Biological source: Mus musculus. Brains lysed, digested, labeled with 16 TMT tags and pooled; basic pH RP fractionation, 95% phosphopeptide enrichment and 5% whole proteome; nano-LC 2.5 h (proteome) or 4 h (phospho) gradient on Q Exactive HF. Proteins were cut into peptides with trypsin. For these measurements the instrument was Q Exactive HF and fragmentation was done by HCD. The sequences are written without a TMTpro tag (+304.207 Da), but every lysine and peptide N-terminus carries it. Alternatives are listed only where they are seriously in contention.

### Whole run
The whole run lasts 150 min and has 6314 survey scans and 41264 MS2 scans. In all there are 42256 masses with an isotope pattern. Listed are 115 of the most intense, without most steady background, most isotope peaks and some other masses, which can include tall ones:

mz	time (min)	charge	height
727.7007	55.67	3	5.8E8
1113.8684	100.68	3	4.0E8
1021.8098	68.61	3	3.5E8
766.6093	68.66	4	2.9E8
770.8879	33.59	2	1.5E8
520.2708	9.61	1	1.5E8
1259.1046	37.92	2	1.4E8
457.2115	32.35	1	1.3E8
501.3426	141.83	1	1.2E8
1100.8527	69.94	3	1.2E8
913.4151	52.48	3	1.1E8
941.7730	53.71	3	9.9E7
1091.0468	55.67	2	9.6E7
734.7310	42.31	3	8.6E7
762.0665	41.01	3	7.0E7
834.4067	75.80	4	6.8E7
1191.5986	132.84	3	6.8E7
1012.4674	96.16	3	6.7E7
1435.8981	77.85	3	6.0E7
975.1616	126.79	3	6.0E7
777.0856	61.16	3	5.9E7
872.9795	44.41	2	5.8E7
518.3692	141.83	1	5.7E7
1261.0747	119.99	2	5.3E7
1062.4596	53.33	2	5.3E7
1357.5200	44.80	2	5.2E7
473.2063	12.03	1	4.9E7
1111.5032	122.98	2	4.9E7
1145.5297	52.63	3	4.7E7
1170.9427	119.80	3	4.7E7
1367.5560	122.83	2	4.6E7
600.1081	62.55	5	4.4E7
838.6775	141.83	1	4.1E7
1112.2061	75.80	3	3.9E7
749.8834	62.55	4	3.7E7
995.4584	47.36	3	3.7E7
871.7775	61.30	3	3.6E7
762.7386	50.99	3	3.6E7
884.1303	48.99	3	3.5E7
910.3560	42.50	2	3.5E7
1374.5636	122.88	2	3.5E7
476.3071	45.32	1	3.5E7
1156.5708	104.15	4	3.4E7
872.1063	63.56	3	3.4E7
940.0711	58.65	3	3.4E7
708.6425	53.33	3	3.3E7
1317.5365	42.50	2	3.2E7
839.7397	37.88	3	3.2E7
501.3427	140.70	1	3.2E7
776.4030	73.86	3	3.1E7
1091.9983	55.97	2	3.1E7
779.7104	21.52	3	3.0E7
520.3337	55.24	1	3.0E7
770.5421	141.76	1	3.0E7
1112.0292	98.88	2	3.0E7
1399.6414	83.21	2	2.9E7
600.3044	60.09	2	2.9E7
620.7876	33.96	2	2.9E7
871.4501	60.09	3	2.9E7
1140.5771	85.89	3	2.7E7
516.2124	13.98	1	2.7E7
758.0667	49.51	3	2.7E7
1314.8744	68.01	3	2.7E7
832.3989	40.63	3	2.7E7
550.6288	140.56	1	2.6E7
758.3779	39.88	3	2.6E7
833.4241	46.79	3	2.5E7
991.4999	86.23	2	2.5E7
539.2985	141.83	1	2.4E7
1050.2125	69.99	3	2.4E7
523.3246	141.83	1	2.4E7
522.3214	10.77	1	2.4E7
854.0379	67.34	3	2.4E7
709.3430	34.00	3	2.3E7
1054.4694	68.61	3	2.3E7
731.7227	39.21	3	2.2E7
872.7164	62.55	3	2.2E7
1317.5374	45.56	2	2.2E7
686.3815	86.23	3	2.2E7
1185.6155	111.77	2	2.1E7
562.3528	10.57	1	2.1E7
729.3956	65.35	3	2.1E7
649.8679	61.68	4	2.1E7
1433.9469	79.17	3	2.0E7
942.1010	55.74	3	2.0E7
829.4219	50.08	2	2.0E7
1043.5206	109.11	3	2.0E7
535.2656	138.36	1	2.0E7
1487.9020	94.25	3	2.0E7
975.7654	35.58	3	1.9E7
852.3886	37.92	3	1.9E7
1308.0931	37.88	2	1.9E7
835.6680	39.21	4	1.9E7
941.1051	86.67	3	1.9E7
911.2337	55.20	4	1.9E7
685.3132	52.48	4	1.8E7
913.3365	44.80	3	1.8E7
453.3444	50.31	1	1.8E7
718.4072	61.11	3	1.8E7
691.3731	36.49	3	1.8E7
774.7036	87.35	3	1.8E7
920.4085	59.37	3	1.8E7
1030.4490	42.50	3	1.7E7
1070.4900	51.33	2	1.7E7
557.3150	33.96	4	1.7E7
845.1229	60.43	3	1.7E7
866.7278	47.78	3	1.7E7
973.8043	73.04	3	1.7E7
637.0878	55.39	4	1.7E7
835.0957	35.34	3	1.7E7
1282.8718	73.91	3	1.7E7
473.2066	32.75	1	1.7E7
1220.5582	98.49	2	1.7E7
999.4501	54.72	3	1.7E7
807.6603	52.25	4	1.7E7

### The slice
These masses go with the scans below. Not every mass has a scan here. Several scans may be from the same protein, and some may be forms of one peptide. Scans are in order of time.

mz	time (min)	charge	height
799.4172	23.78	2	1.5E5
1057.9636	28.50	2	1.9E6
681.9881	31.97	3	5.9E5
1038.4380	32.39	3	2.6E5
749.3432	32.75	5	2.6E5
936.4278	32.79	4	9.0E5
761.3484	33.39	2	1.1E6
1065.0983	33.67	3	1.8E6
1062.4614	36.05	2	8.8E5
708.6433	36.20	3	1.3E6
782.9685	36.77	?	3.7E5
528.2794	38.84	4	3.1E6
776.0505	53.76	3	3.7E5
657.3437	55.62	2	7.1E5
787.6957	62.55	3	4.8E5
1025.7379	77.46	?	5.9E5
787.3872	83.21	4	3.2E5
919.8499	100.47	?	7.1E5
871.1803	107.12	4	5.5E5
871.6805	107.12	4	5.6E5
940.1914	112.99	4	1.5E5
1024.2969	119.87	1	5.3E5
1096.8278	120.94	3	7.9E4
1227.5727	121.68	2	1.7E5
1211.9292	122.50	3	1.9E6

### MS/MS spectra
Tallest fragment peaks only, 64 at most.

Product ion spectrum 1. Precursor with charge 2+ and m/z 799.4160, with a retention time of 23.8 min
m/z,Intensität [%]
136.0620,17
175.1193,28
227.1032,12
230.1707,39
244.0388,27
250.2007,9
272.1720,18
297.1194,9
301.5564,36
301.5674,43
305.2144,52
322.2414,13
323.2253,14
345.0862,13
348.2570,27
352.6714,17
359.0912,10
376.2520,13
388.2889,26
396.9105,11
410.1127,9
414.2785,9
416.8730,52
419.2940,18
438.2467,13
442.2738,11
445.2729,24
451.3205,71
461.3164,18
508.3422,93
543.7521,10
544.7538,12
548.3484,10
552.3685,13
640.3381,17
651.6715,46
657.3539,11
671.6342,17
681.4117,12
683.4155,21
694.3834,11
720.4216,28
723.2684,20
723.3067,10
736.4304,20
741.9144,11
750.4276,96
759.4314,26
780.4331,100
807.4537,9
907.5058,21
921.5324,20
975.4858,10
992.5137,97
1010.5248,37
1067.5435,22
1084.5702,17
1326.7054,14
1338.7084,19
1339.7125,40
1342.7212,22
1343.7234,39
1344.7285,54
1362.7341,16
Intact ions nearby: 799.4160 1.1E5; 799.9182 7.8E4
Best candidate: RSYS(ph)PDGK
Probability: 90%
Competing matches: RS(ph)YSPDGK (5%)
The site of the modification is ambiguous.
Matched peaks for the first candidate:
cleaved tag 305.2144
y1 451.3205
b1 461.3164
y2 508.3422
b2 548.3484
a3 683.4155
b3-17 694.3834
y4 720.4216
prec-98^2 750.4276
b4-98 780.4331
b6-98 992.5137

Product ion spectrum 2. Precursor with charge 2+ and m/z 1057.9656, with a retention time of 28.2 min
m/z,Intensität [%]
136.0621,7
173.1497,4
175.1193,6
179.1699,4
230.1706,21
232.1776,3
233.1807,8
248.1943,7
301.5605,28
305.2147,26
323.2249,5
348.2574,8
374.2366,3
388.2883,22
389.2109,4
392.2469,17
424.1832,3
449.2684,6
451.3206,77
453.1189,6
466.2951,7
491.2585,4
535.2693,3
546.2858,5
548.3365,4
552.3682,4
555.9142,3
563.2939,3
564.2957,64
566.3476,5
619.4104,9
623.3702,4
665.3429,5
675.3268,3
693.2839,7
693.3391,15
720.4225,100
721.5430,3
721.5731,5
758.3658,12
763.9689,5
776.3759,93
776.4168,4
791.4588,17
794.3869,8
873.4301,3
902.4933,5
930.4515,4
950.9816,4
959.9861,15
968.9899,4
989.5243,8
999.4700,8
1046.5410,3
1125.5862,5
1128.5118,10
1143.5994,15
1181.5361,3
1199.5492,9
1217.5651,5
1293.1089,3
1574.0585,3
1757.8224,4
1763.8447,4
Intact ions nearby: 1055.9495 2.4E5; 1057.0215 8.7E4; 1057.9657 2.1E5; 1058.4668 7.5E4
Best candidate: SGDET(ph)PGS(ph)EAPGDK
Probability: 99%
Competing matches: none found
Matched peaks:
cleaved tag 305.2147
b1 392.2469
b2 449.2684
y1 451.3206
b3-18 546.2858
y2-18 548.3365
b3 564.2957
y2 566.3476
y3 623.3702
a4 665.3429
b4-18 675.3268
b4 693.3391
y4 720.4225
b5-98 776.3759
y5 791.4588
b6-98 873.4301
y6-18 902.4933
b7-98 930.4515
y7-98 989.5243
y8-98 1046.5410
y9-98 1143.5994

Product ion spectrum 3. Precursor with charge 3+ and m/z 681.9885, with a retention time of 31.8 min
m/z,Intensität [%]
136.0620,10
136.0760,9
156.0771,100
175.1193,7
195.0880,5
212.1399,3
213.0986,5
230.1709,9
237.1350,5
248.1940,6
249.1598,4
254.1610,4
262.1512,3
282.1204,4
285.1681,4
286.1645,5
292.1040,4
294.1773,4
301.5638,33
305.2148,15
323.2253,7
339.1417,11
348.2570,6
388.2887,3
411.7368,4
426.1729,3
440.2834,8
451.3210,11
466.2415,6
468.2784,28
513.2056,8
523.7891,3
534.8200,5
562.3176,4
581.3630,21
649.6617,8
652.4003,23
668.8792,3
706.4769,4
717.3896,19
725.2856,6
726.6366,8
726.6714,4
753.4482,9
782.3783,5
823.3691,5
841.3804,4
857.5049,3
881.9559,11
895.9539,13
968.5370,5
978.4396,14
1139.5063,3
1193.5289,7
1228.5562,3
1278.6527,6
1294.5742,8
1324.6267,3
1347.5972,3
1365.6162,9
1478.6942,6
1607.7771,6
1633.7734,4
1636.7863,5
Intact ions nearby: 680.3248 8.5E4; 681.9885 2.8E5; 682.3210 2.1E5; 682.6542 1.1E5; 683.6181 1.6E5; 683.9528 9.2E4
Best candidate: YLATSQPRPDSSGS(ph)GH
Probability: 75%
Competing matches: YLATSQPRPDSS(ph)GSGH (15%); YLATSQPRPDS(ph)SGSGH (5%)
The site of the modification is ambiguous.
Matched peaks for the first candidate:
Imm-Y 136.0760
y1 156.0771
y2-18 195.0880
y2 213.0986
int(PR) 254.1610
y3-98 282.1204
cleaved tag 305.2148
y4-98 339.1417
y5-98 426.1729
a1 440.2834
int(PRPD) 466.2415
b1 468.2784
y6-98 513.2056
b2 581.3630
b3 652.4003
b10^2 717.3896
y8-98 725.2856
b4 753.4482
b15-98^2 895.9539
b6 968.5370
y10-98 978.4396
y12-98 1193.5289
y13-98 1294.5742
y14-98 1365.6162
y15-98 1478.6942

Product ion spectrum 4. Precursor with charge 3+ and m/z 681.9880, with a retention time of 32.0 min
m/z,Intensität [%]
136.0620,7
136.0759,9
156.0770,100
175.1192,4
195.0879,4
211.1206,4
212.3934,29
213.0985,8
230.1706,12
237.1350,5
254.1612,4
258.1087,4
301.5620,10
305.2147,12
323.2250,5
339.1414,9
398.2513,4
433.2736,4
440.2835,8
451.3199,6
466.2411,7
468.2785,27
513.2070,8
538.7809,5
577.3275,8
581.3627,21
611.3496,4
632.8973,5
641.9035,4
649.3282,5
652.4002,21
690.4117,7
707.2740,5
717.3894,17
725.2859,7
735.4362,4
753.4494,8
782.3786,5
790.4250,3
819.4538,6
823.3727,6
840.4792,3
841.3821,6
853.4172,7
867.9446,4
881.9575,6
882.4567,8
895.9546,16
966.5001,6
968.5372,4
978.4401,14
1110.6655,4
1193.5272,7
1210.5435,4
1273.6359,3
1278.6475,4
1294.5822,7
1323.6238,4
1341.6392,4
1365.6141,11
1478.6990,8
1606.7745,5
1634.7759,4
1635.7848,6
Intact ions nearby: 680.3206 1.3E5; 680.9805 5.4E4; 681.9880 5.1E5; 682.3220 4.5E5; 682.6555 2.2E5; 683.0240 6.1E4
Best candidate: YLATSQPRPDSSGS(ph)GH
Probability: 60%
Competing matches: YLATSQPRPDSS(ph)GSGH (25%); YLATSQPRPDS(ph)SGSGH (10%)
The site of the modification is ambiguous.
Matched peaks for the first candidate:
Imm-Y 136.0759
y1 156.0770
y2-18 195.0879
y2 213.0985
int(PR) 254.1612
cleaved tag 305.2147
y4-98 339.1414
a1 440.2835
int(PRPD) 466.2411
b1 468.2785
y6-98 513.2070
b2 581.3627
b8^2 611.3496
prec-98^3 649.3282
b3 652.4002
b10^2 717.3894
y8-98 725.2859
b4-18 735.4362
b4 753.4494
b5 840.4792
b15-98^2 895.9546
b6 968.5372
y10-98 978.4401
y12-98 1193.5272
y13-98 1294.5822
y14-98 1365.6141
y15-98 1478.6990

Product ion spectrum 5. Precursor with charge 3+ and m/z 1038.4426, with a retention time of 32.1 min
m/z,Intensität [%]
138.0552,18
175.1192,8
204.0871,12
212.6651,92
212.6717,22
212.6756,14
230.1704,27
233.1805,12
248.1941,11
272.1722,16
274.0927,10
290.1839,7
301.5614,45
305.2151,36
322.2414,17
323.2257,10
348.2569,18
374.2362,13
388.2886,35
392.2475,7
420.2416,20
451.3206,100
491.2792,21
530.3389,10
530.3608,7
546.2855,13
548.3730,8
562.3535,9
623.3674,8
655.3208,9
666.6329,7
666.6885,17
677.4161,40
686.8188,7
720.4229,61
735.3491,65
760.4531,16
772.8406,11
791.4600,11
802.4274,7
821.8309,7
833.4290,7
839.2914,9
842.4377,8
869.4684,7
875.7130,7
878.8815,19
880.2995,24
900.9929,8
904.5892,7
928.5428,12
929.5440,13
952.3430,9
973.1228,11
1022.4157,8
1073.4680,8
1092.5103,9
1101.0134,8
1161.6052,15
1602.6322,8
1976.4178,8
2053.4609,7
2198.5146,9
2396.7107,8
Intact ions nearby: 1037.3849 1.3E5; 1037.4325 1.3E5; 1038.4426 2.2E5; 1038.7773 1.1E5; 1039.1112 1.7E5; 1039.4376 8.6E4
Relative to scan 2, the neutral mass is about 998.39 Da heavier. Recurring here: scan 2's y1, y3, y4 and y5.
Best candidate: GEEDGPEERS(ph)GDET(ph)PGSEAPGDK
Probability: 90%
Competing matches: none found
Matched peaks:
cleaved tag 305.2151
y1 451.3206
b2 491.2792
y3 623.3674
b10-98^2 686.8188
y4 720.4229
b4 735.3491
b12-98^2 772.8406
y5 791.4600
b12^2 821.8309
y9 1161.6052

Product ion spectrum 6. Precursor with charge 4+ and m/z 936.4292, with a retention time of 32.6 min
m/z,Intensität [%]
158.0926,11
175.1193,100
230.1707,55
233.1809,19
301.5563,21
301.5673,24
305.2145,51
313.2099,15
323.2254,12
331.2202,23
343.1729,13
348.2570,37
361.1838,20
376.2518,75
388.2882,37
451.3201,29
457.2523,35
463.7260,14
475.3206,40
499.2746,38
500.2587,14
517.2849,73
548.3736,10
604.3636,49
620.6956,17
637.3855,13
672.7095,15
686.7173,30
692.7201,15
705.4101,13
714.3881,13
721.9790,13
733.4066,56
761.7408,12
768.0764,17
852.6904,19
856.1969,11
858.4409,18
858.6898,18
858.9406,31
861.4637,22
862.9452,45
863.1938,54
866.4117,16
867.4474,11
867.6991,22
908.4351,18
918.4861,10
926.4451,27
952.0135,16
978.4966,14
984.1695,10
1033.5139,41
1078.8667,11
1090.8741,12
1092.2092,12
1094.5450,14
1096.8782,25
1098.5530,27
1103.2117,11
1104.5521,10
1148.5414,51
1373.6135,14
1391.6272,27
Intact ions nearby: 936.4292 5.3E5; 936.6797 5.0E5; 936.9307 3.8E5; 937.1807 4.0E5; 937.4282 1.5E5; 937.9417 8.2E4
Best candidate: AVEEQGDDQDS(ph)EKS(ph)KPAGS(ph)DGERR
Probability: 95%
Competing matches: none found
Matched peaks:
y1-17 158.0926
y1 175.1193
cleaved tag 305.2145
y2-18 313.2099
y2 331.2202
int(GER) 343.1729
a1 348.2570
b1 376.2518
y9-98^2 463.7260
b2 475.3206
y4-18 499.2746
y4-17 500.2587
y4 517.2849
b3 604.3636
a4 705.4101
b4 733.4066
b5 861.4637
b6 918.4861
y9-98 926.4451
b7 1033.5139
b8 1148.5414
b10-18 1373.6135
b10 1391.6272

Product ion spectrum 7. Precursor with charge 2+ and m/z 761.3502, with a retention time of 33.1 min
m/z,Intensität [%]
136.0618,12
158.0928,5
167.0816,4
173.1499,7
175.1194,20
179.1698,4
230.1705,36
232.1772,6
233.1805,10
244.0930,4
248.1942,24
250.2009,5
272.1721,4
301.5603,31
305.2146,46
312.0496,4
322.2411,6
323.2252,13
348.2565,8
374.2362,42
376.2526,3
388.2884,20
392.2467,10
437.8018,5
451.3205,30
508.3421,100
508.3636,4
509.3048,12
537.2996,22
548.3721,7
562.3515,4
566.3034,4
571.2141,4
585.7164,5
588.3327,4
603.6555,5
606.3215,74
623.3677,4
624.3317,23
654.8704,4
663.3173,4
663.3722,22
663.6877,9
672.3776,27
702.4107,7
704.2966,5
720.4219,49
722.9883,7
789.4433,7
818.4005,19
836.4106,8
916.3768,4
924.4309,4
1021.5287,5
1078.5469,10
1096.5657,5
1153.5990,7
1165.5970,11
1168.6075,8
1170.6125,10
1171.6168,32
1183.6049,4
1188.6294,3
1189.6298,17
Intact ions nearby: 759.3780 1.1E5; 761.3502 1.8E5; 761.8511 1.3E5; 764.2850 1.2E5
Compared with scan 1, the neutral mass is about 76.13 Da lighter. Recurring here: scan 1's y1, y2 and y4.
Best candidate: S(ph)YS(ph)PDGK
Probability: 95%
Competing matches: SY(ph)S(ph)PDGK (5%)
The site of the modification is ambiguous.
Matched peaks for the first candidate:
cleaved tag 305.2146
y1 451.3205
y2 508.3421
b2-98 537.2996
y3 623.3677
y4-18 702.4107
b3-98 704.2966
y4 720.4219
y5-98 789.4433
b5-98 916.3768

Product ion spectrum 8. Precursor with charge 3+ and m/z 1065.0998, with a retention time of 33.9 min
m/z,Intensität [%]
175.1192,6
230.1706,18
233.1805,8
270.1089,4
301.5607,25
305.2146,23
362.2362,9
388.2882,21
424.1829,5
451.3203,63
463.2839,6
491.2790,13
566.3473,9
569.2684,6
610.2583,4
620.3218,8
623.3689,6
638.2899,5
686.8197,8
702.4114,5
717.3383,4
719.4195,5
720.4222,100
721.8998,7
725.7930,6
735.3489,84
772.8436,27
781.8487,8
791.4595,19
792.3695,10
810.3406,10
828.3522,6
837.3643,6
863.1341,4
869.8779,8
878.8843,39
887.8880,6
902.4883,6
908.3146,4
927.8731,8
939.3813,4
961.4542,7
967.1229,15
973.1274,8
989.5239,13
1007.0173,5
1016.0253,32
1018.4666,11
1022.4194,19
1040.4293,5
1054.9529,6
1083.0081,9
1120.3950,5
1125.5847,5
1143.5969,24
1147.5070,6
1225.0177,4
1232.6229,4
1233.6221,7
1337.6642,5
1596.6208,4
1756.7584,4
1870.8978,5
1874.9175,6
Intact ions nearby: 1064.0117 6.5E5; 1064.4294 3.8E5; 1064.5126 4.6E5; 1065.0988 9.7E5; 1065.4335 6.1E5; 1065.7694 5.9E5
Compared with scan 5, this peptide measures about 79.97 Da heavier. The peaks in common include scan 5's b2, b4, y1, y3, y4 and y5.
Best candidate: GEEDGPEERS(ph)GDET(ph)PGS(ph)EAPGDK
Probability: 98%
Competing matches: none found
Matched peaks:
int(DGP) 270.1089
cleaved tag 305.2146
b1 362.2362
y1 451.3203
a2 463.2839
b2 491.2790
y2 566.3473
b3 620.3218
y3 623.3689
b10-98^2 686.8197
y4-18 702.4114
b4-18 717.3383
y4 720.4222
b4 735.3489
b12-98^2 772.8436
y5 791.4595
b5 792.3695
b13-98^2 837.3643
y6-18 902.4883
b14-98^2 927.8731
y7-98 989.5239
b7 1018.4666
y9-98 1143.5969
b8 1147.5070

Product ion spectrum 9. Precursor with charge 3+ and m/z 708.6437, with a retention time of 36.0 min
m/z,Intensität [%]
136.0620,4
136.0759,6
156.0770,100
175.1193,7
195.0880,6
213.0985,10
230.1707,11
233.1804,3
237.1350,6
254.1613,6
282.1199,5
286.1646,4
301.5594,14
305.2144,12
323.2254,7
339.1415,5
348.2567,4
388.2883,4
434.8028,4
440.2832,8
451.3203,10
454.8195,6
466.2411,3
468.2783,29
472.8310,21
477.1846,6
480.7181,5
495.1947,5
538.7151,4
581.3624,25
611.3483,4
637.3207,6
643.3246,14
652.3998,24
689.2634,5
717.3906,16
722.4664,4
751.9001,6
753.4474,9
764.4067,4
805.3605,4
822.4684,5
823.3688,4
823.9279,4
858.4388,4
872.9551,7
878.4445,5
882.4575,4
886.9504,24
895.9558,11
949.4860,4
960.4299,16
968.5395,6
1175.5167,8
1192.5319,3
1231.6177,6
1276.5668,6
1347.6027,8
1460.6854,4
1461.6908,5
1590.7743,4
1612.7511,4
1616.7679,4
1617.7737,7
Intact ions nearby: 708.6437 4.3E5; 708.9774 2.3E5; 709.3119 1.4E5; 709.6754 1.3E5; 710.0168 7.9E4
Best candidate: YLATSQPRPDS(ph)SGS(ph)GH
Probability: 80%
Competing matches: YLATSQPRPDSS(ph)GS(ph)GH (15%)
The site of the modification is ambiguous.
Matched peaks for the first candidate:
Imm-Y 136.0759
y1 156.0770
y2-18 195.0880
y2 213.0985
int(PR) 254.1613
y3-98 282.1199
cleaved tag 305.2144
y4-98 339.1415
a1 440.2832
int(PRPD) 466.2411
b1 468.2783
b2 581.3624
b8^2 611.3483
b3 652.3998
b10^2 717.3906
b11-98^2 751.9001
b4 753.4474
b5-18 822.4684
b13-98^2 823.9279
b6 968.5395

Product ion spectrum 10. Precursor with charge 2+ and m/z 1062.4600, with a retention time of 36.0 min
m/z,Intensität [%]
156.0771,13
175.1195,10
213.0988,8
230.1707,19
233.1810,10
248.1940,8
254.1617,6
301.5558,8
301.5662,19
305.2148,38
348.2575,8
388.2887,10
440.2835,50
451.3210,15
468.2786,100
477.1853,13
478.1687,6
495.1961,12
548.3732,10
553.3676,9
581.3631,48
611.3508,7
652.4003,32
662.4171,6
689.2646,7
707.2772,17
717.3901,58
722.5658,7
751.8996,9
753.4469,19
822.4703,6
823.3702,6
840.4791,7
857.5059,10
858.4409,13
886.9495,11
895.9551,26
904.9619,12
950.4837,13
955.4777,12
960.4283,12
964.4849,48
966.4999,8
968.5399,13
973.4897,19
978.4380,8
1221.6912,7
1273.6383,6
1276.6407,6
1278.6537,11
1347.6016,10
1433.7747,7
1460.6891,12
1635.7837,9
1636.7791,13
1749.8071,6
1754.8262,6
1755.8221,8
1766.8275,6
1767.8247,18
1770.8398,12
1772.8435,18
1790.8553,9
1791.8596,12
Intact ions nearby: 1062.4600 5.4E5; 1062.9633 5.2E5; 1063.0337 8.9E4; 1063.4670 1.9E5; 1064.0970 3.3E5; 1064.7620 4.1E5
Best candidate: YLATSQPRPDS(ph)S(ph)GSGH
Probability: 45%
Competing matches: YLATSQPRPDS(ph)SGS(ph)GH (45%)
The site of the modification is ambiguous.
Matched peaks for the first candidate:
y1 156.0771
y2 213.0988
int(PR) 254.1617
cleaved tag 305.2148
a1 440.2835
b1 468.2786
a2 553.3676
b2 581.3631
b8^2 611.3508
b3 652.4003
b10^2 717.3901
b11-98^2 751.8996
b4 753.4469
b5-18 822.4703
b5 840.4791
b6 968.5399
b8 1221.6912
b10 1433.7747

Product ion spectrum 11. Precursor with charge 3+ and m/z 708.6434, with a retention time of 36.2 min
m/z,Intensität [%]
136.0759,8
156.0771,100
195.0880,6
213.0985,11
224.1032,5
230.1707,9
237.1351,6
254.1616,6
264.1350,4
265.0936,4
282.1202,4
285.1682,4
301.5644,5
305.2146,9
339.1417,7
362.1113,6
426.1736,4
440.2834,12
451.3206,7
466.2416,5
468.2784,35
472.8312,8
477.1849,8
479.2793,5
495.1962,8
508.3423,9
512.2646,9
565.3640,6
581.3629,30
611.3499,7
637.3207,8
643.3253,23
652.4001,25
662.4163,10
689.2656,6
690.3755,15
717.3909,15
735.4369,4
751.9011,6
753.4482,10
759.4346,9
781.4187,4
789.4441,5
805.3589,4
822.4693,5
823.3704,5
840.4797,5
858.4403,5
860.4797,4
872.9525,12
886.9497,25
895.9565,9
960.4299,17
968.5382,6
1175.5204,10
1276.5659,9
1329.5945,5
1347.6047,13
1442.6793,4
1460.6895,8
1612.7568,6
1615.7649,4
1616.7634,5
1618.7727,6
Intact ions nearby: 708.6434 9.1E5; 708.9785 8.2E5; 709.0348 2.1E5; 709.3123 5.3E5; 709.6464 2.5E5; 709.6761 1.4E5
Best candidate: YLATSQPRPDS(ph)SGS(ph)GH
Probability: 85%
Competing matches: YLATSQPRPDS(ph)S(ph)GSGH (15%)
The site of the modification is ambiguous.
Matched peaks for the first candidate:
Imm-Y 136.0759
y1 156.0771
y2-18 195.0880
y2 213.0985
int(PR) 254.1616
y3-98 282.1202
cleaved tag 305.2146
y4-98 339.1417
y5-98 426.1736
a1 440.2834
int(PRPD) 466.2416
b1 468.2784
b2 581.3629
b8^2 611.3499
b3 652.4001
b10^2 717.3909
b4-18 735.4369
b11-98^2 751.9011
b4 753.4482
b5-18 822.4693
b5 840.4797
b6 968.5382

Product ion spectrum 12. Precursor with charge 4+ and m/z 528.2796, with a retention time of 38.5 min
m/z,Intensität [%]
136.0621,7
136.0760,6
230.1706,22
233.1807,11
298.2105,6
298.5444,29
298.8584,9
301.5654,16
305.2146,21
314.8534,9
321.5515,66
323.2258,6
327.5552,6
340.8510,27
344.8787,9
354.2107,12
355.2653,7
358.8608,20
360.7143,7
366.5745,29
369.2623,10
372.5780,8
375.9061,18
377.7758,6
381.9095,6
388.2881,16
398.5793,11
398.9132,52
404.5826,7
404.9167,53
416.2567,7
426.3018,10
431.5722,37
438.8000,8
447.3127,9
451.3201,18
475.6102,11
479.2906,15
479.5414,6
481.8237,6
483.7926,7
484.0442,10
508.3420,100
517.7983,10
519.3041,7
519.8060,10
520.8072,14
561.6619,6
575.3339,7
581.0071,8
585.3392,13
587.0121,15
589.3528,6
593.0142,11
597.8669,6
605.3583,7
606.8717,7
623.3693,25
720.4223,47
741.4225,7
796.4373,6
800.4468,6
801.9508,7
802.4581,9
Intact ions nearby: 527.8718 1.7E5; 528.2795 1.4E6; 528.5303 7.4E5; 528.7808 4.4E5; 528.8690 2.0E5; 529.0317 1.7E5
Compared with scan 1, the neutral mass is about 512.27 Da heavier. Shared peaks include that scan's y1, y2 and y4.
Best candidate: KRS(ph)YS(ph)PDGK
Probability: 80%
Competing matches: KRS(ph)Y(ph)SPDGK (10%); KRSY(ph)S(ph)PDGK (5%)
The site of the modification is ambiguous.
Matched peaks for the first candidate:
Imm-Y 136.0760
b2^3 298.5444
cleaved tag 305.2146
b3^3 354.2107
y4^2 360.7143
b1^2 369.2623
b2-17^2 438.8000
b2^2 447.3127
y1 451.3201
b3-98^2 481.8237
y2 508.3420
y3-18 605.3583
y3 623.3693
y4 720.4223

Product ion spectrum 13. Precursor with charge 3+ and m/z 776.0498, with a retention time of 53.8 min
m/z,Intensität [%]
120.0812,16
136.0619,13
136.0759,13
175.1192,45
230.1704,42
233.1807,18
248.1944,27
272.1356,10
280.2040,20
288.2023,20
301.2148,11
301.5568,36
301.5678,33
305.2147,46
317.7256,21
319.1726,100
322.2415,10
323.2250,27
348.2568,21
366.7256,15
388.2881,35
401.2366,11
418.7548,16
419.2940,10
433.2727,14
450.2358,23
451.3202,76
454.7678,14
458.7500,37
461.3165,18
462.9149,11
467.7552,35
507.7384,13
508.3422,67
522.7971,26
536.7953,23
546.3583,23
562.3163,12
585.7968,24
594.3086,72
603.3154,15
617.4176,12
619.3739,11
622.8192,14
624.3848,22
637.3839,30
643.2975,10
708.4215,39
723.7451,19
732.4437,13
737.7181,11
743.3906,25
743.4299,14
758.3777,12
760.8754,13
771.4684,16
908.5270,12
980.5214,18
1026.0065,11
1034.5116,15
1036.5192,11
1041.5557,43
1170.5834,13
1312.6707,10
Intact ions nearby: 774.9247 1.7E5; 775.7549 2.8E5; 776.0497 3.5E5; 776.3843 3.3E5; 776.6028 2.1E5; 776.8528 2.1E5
Best candidate: RRDS(ph)DGVDGFEAEGK
Probability: 99%
Competing matches: none found
Matched peaks:
Imm-F 120.0812
cleaved tag 305.2147
b3^2 366.7256
b4-98^2 401.2366
y1 451.3202
b5-98^2 458.7500
b1 461.3165
b5^2 507.7384
y2 508.3422
b7-98^2 536.7953
b8-98^2 594.3086
b2 617.4176
y3-18 619.3739
b9-98^2 622.8192
y3 637.3839
b8^2 643.2975
y4 708.4215
b3 732.4437
prec-98^3 743.3906
b11-98^2 760.8754
y7 1041.5557
y10 1312.6707

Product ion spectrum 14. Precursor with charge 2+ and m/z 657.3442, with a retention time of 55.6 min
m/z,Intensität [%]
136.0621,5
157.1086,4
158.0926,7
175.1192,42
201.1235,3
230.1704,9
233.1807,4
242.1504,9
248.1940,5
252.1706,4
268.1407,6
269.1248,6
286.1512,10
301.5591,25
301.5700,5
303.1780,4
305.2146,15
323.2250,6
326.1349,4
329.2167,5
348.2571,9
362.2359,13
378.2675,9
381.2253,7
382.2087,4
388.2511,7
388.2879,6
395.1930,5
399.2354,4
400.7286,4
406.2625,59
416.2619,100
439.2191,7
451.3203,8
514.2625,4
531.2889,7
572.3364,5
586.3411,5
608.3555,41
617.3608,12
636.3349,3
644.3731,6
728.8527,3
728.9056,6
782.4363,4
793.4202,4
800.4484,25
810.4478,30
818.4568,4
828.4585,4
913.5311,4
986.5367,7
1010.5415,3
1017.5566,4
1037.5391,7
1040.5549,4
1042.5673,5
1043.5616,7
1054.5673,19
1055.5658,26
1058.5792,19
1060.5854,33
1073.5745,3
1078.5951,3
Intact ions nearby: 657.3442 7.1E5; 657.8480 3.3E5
Best candidate: TPS(ph)IDLQR
Probability: 95%
Competing matches: none found
Matched peaks:
y1-18 157.1086
y1-17 158.0926
y1 175.1192
int(LQ) 242.1504
y2-17 286.1512
y2 303.1780
cleaved tag 305.2146
a1 378.2675
y3-17 399.2354
b1 406.2625
y3 416.2619
y4-17 514.2625
y4 531.2889
b3-98 572.3364
prec-98^2 608.3555
y5 644.3731
b5-98 800.4484
y7-98 810.4478
b6-98 913.5311

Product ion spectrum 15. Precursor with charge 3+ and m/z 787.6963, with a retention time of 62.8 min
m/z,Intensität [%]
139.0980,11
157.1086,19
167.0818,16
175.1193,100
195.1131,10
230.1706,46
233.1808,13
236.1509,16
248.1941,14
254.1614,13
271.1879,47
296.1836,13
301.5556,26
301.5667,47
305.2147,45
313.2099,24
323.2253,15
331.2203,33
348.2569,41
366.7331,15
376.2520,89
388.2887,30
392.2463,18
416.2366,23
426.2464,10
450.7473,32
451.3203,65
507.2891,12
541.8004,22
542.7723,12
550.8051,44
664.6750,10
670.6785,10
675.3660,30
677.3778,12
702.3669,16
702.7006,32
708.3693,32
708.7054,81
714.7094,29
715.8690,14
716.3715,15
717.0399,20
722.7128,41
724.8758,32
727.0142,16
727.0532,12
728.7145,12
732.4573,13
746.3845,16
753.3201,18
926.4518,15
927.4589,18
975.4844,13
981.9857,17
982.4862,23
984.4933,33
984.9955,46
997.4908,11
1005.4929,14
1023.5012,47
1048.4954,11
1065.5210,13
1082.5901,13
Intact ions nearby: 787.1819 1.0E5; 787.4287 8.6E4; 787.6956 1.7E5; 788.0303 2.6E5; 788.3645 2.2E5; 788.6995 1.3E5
Best candidate: APSDRS(ph)LS(ph)PPWEQDRR
Probability: 90%
Competing matches: none found
Matched peaks:
y1-18 157.1086
y1 175.1193
cleaved tag 305.2147
y2-18 313.2099
y2 331.2203
a1 348.2569
b1 376.2520
b5^2 416.2366
b6-98^2 450.7473
b7-98^2 507.2891
b4 675.3660
int(PPWEQD) 753.3201
y8-18 1065.5210

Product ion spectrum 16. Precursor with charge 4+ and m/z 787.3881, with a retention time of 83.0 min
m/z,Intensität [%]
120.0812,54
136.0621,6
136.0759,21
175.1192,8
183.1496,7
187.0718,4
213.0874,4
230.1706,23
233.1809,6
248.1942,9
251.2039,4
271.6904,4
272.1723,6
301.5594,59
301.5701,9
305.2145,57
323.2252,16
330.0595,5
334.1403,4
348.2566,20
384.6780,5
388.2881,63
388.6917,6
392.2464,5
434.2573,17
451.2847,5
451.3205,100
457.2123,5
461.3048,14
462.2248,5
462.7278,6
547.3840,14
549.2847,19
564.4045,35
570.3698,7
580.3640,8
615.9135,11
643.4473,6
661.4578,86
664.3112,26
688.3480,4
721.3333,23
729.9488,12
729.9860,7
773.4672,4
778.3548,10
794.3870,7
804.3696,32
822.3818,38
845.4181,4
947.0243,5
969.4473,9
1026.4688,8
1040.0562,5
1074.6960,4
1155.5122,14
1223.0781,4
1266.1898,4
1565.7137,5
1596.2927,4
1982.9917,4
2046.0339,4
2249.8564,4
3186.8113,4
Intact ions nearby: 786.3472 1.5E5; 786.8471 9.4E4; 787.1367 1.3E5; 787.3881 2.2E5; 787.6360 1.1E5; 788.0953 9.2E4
Best candidate: EDDGTFGEYS(ph)DAEDHKPLK isolated at M+1
Probability: 99%
Competing matches: none found
Matched peaks:
Imm-F 120.0812
Imm-Y 136.0759
int(GE) 187.0718
cleaved tag 305.2145
int(FGE) 334.1403
b1 434.2573
y1 451.3205
y4^2 547.3840
b2 549.2847
y2 564.4045
int(HK) 570.3698
y5^2 615.9135
y3-18 643.4473
y3 661.4578
b3 664.3112
b4 721.3333
y8^2 773.4672
a5 794.3870
b5-18 804.3696
b5 822.3818
y11-98^2 947.0243
b6 969.4473
b7 1026.4688
y13-98^2 1040.0562
b8 1155.5122

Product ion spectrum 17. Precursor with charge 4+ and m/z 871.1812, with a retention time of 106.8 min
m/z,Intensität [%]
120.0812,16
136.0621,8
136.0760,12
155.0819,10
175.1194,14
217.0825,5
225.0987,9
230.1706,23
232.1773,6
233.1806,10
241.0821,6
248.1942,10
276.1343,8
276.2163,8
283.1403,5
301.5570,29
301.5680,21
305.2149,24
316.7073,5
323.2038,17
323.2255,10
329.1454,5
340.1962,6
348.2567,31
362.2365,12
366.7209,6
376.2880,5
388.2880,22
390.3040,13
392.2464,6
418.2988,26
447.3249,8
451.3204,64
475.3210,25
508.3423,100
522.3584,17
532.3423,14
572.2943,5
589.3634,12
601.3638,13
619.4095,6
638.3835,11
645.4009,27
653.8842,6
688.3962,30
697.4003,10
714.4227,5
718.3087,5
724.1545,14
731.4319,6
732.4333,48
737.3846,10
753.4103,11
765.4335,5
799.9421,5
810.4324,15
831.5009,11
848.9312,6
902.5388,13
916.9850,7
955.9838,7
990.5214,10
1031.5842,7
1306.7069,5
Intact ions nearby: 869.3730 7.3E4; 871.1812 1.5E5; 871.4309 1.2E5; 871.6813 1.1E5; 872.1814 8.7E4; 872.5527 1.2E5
Best candidate: INS(ph)SGKES(ph)PGSSEFFQEAVSHGK
Probability: 75%
Competing matches: INSS(ph)GKES(ph)PGSSEFFQEAVSHGK (20%)
The site of the modification is ambiguous.
Matched peaks for the first candidate:
Imm-F 120.0812
int(PG) 155.0819
int(SE) 217.0825
int(SH) 225.0987
int(FQ) 276.1343
cleaved tag 305.2149
y3^2 323.2038
int(QEA) 329.1454
y4^2 366.7209
a1 390.3040
b1 418.2988
y1 451.3204
y2 508.3423
b2 532.3423
b6-98^2 589.3634
b3-98 601.3638
y3 645.4009
b7-98^2 653.8842
b4-98 688.3962
y4-18 714.4227
y4 732.4333
b8-98^2 737.3846
y5 831.5009
y6 902.5388
y15^2 955.9838
y7 1031.5842
y9 1306.7069

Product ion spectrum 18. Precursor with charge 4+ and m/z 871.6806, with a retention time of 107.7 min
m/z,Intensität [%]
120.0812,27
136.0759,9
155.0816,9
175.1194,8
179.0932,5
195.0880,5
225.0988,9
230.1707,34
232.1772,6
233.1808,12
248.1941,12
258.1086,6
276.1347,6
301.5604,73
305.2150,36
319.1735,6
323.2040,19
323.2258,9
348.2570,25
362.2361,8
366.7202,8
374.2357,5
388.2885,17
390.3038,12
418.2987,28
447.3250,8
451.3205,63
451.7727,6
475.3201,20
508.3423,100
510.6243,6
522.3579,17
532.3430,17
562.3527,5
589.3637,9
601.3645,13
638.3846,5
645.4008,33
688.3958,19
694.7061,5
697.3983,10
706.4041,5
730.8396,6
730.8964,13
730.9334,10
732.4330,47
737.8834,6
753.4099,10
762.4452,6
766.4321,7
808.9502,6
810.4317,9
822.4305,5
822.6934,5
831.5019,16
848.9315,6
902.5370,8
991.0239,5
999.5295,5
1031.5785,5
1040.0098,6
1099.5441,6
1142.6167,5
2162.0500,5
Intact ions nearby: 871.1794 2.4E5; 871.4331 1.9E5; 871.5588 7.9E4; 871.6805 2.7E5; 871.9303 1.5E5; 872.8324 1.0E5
Best candidate: INSSGKES(ph)PGSS(ph)EFFQEAVSHGK isolated at M+2
Probability: 20%
Competing matches: INSSGKES(ph)PGS(ph)SEFFQEAVSHGK isolated at M+2 (20%); INS(ph)SGKESPGS(ph)SEFFQEAVSHGK isolated at M+2 (15%); INS(ph)SGKESPGSS(ph)EFFQEAVSHGK isolated at M+2 (15%)
The site of the modification is ambiguous.
Matched peaks for the first candidate:
Imm-F 120.0812
int(PG) 155.0816
int(HG) 195.0880
int(SH) 225.0988
int(QE) 258.1086
int(FQ) 276.1347
cleaved tag 305.2150
y3^2 323.2040
y4^2 366.7202
a1 390.3038
b1 418.2987
y1 451.3205
y6^2 451.7727
y2 508.3423
b2 532.3430
int(KE) 562.3527
b6-18^2 589.3637
b3-18 601.3645
y3 645.4008
b4-18 688.3958
b8-98^2 697.3983
b4 706.4041
y4 732.4330
y5 831.5019
y6 902.5370
y7 1031.5785
y8-17 1142.6167

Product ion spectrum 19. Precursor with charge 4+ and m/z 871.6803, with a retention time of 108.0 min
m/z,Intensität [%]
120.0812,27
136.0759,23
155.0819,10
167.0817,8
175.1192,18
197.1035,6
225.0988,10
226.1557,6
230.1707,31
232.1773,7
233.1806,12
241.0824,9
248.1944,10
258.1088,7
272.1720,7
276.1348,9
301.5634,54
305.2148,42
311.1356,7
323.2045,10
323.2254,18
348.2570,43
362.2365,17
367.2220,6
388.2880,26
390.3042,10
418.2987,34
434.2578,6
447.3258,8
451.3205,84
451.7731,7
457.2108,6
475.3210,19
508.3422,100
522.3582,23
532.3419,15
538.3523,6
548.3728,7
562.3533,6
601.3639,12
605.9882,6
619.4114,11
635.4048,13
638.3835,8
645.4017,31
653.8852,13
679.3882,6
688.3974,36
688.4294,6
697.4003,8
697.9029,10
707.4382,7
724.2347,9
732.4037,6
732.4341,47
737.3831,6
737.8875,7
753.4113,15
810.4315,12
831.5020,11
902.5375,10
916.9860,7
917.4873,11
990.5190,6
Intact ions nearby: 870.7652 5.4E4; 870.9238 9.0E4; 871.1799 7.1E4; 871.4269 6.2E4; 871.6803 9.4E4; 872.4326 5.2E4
Best candidate: INS(ph)SGKES(ph)PGSSEFFQEAVSHGK isolated at M+2
Probability: 50%
Competing matches: INS(ph)SGKESPGS(ph)SEFFQEAVSHGK isolated at M+2 (15%); INS(ph)SGKESPGSS(ph)EFFQEAVSHGK isolated at M+2 (15%); INSS(ph)GKES(ph)PGSSEFFQEAVSHGK isolated at M+2 (10%)
The site of the modification is ambiguous.
Matched peaks for the first candidate:
Imm-F 120.0812
int(PG) 155.0819
int(SH-28) 197.1035
int(SH) 225.0988
int(QE) 258.1088
int(FQ) 276.1348
cleaved tag 305.2148
y3^2 323.2045
a1 390.3042
b1 418.2987
y1 451.3205
y6^2 451.7731
y2 508.3422
b2 532.3419
int(KE) 562.3533
b3-98 601.3639
y3 645.4017
b7-98^2 653.8852
b4-98 688.3974
y4 732.4341
b8-98^2 737.3831
b8-98^2 M+1 737.8875
y5 831.5020
y6 902.5375

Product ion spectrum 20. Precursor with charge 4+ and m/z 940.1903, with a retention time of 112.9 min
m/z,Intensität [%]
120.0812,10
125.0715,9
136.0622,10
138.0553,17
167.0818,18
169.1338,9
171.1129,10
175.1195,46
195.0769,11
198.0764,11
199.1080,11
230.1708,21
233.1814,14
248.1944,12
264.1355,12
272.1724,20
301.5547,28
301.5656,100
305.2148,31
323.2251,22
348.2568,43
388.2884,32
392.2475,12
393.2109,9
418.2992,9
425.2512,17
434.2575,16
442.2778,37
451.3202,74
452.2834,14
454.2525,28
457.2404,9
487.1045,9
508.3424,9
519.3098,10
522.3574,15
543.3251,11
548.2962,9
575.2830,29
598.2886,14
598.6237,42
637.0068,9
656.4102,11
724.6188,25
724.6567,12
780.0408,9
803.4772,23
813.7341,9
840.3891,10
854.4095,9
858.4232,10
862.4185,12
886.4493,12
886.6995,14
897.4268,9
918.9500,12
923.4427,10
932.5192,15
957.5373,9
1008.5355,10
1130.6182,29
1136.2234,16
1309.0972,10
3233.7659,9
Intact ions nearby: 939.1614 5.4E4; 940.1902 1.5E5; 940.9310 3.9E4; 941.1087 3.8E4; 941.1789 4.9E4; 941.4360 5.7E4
Best candidate: FSRPDESSQNRDSAPTT(ph)PTS(ph)PTEFLTPGLR isolated at M+2
Probability: 35%
Competing matches: FSRPDESSQNRDSAPTTPT(ph)S(ph)PTEFLTPGLR isolated at M+2 (10%); FSRPDESSQNRDSAPT(ph)TPTS(ph)PTEFLTPGLR isolated at M+2 (10%); FSRPDESSQNRDS(ph)APTTPTS(ph)PTEFLTPGLR isolated at M+2 (5%)
The site of the modification is ambiguous.
Matched peaks for the first candidate:
Imm-F 120.0812
y1 175.1195
cleaved tag 305.2148
y4-17 425.2512
y4 442.2778
b1 452.2834
b5^2 454.2525
y5 543.3251
b12^3 575.2830
y6 656.4102
y7 803.4772
b12^2 862.4185
b13-17^2 897.4268
y8 932.5192
y10 1130.6182

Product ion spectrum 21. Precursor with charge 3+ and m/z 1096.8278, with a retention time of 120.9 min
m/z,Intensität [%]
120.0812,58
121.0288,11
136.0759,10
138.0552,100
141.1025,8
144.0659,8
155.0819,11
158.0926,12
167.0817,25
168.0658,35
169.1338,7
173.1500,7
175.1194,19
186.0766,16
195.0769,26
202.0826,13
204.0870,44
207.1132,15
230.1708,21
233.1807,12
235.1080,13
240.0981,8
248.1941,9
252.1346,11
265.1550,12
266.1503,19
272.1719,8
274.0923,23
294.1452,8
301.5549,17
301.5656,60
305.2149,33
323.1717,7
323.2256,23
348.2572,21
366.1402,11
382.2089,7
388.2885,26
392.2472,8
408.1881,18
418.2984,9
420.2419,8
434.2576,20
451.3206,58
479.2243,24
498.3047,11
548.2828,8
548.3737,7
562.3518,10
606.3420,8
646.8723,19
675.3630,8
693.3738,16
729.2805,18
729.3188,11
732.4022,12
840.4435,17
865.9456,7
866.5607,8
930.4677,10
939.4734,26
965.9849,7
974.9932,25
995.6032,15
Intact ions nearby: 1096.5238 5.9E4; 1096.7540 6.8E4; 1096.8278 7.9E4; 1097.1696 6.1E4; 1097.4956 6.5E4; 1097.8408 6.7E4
Best candidate: EKEPAEGNESS(ph)EAPS(ph)PVNAMNSFV
Probability: 50%
Competing matches: EKEPAEGNESS(ph)EAPSPVNAMNS(ph)FV (25%); EKEPAEGNES(ph)SEAPS(ph)PVNAMNSFV (10%)
The site of the modification is ambiguous.
Matched peaks for the first candidate:
Imm-F 120.0812
y2 265.1550
cleaved tag 305.2149
b1 434.2576
b3^2 498.3047
b6^2 646.8723
b8^2 732.4022
b10^2 840.4435
b2 866.5607
b12-98^2 939.4734
b13-98^2 974.9932
b3 995.6032

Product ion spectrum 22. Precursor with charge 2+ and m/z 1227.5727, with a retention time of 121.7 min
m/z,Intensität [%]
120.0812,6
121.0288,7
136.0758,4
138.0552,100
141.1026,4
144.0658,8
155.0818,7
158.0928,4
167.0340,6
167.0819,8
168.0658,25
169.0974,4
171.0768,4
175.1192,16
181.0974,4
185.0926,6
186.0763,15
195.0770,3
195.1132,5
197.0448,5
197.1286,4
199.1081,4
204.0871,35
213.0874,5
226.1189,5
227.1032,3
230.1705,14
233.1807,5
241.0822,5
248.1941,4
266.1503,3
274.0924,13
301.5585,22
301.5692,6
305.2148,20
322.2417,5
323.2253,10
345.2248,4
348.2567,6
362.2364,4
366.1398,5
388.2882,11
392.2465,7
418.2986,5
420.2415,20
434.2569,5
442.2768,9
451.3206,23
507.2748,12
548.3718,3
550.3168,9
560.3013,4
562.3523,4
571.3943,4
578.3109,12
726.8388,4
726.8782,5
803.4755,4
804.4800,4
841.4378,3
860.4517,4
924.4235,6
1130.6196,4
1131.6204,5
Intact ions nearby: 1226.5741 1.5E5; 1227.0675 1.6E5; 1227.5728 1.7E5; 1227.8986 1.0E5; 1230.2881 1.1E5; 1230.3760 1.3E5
Best candidate: DSAPTT(ph)PTS(ph)PTEFLTPGLR isolated at M+2
Probability: 30%
Competing matches: DSAPT(ph)TPTS(ph)PTEFLTPGLR isolated at M+2 (20%); DSAPT(ph)T(ph)PTSPTEFLTPGLR isolated at M+2 (15%); DSAPTT(ph)PT(ph)SPTEFLTPGLR isolated at M+2 (5%)
The site of the modification is ambiguous.
Matched peaks for the first candidate:
Imm-F 120.0812
y1-17 158.0928
y1 175.1192
cleaved tag 305.2148
y3 345.2248
a1 392.2465
b1 420.2415
y4 442.2768
b2 507.2748
a3 550.3168
b3-18 560.3013
b3 578.3109
y7 803.4755
y7 M+1 804.4800
y10 1130.6196
y10 M+1 1131.6204

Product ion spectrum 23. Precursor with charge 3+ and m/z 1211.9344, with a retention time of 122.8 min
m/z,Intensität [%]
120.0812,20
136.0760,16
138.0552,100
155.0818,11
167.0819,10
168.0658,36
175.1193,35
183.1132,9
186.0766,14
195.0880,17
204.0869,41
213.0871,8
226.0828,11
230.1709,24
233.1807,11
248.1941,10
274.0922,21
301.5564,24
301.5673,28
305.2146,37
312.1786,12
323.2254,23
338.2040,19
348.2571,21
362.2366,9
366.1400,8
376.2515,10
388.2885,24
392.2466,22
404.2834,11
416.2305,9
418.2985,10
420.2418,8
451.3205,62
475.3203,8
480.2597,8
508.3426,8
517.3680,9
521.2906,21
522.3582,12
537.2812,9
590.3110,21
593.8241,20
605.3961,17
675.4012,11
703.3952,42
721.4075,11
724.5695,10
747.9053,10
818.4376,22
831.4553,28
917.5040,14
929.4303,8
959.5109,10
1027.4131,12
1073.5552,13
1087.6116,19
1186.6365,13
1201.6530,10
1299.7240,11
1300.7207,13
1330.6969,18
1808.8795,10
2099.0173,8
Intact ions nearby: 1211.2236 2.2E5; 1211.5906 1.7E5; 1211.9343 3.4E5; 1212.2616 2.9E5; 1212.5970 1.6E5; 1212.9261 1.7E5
Best candidate: SES(ph)LQQNLLHGYAFSQDENGIVSQSEVIR isolated at M+1
Probability: 90%
Competing matches: none found
Matched peaks:
Imm-F 120.0812
Imm-Y 136.0760
y1 175.1193
cleaved tag 305.2146
b1 392.2466
b2 521.2906
b3-98 590.3110
b4-98 703.3952
y7 818.4376
b5-98 831.4553
y8 917.5040
b5 929.4303
b6-98 959.5109
b7-98 1073.5552
y10 1087.6116
b8-98 1186.6365
y11 1201.6530
b9-98 1299.7240
b9-98 M+1 1300.7207
y12 1330.6969
y19 2099.0173

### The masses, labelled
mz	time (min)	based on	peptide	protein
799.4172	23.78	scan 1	RSYS(ph)PDGK (site uncertain)	Matr3
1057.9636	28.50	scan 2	SGDET(ph)PGS(ph)EAPGDK	Hnrnpul2
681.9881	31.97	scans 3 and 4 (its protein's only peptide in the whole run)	YLATSQPRPDSSGS(ph)GH (site uncertain)	Ttyh3 (rests on one peptide)
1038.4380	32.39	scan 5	GEEDGPEERS(ph)GDET(ph)PGSEAPGDK	Hnrnpul2
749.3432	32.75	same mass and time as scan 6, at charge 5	AVEEQGDDQDS(ph)EKS(ph)KPAGS(ph)DGERR	Hnrnpul2
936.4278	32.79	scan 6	AVEEQGDDQDS(ph)EKS(ph)KPAGS(ph)DGERR	Hnrnpul2
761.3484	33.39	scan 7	S(ph)YS(ph)PDGK (site uncertain)	Matr3
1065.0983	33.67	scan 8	GEEDGPEERS(ph)GDET(ph)PGS(ph)EAPGDK	Hnrnpul2
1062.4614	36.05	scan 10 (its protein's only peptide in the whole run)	YLATSQPRPDS(ph)S(ph)GSGH (site uncertain)	Ttyh3 (rests on one peptide)
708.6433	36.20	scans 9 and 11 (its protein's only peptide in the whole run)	YLATSQPRPDS(ph)SGS(ph)GH (site uncertain)	Ttyh3 (rests on one peptide)
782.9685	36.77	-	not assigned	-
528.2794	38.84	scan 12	KRS(ph)YS(ph)PDGK (site uncertain)	Matr3
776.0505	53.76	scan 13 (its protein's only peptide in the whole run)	RRDS(ph)DGVDGFEAEGK	Zfr (rests on one peptide)
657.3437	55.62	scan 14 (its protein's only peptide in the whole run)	TPS(ph)IDLQR	Dennd4a (rests on one peptide)
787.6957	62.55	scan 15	APSDRS(ph)LS(ph)PPWEQDRR	Mia2
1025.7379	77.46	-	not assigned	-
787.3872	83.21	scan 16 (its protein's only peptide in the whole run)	EDDGTFGEYS(ph)DAEDHKPLK isolated at M+1	Nrcam (rests on one peptide)
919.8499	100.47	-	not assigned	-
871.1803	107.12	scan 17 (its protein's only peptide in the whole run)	INS(ph)SGKES(ph)PGSSEFFQEAVSHGK (site uncertain)	Mier1 (rests on one peptide)
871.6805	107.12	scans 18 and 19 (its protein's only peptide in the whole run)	INS(ph)SGKES(ph)PGSSEFFQEAVSHGK isolated at M+2 (site uncertain)	Mier1 (rests on one peptide)
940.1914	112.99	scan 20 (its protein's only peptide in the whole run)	FSRPDESSQNRDSAPTT(ph)PTS(ph)PTEFLTPGLR isolated at M+2 (only a guess)	Sacs, if the peptide is right (rests on one peptide)
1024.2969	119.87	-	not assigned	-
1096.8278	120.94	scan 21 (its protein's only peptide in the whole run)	EKEPAEGNESS(ph)EAPS(ph)PVNAMNSFV (site uncertain)	Nrcam (rests on one peptide)
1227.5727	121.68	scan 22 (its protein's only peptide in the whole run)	DSAPTT(ph)PTS(ph)PTEFLTPGLR isolated at M+2 (only a guess)	Sacs, if the peptide is right (rests on one peptide)
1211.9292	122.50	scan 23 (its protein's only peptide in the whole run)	SES(ph)LQQNLLHGYAFSQDENGIVSQSEVIR isolated at M+1	Atp8a1 (rests on one peptide)

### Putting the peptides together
- Scans 1, 7 and 12: 3 peptides of Matrin-3 (Matr3, Q8K310). These scans cover residues 594-602 of its 846 residues.
- Scans 2, 5, 6 and 8: 3 peptides of Heterogeneous nuclear ribonucleoprotein U-like protein 2 (Hnrnpul2, Q00PI9). These scans cover residues 150-196 of its 745 residues.
- Scans 16 and 21: 2 peptides of Neuronal cell adhesion molecule (Nrcam, Q810U4). These scans cover residues 1169-1187 and 1233-1256 of its 1256 residues.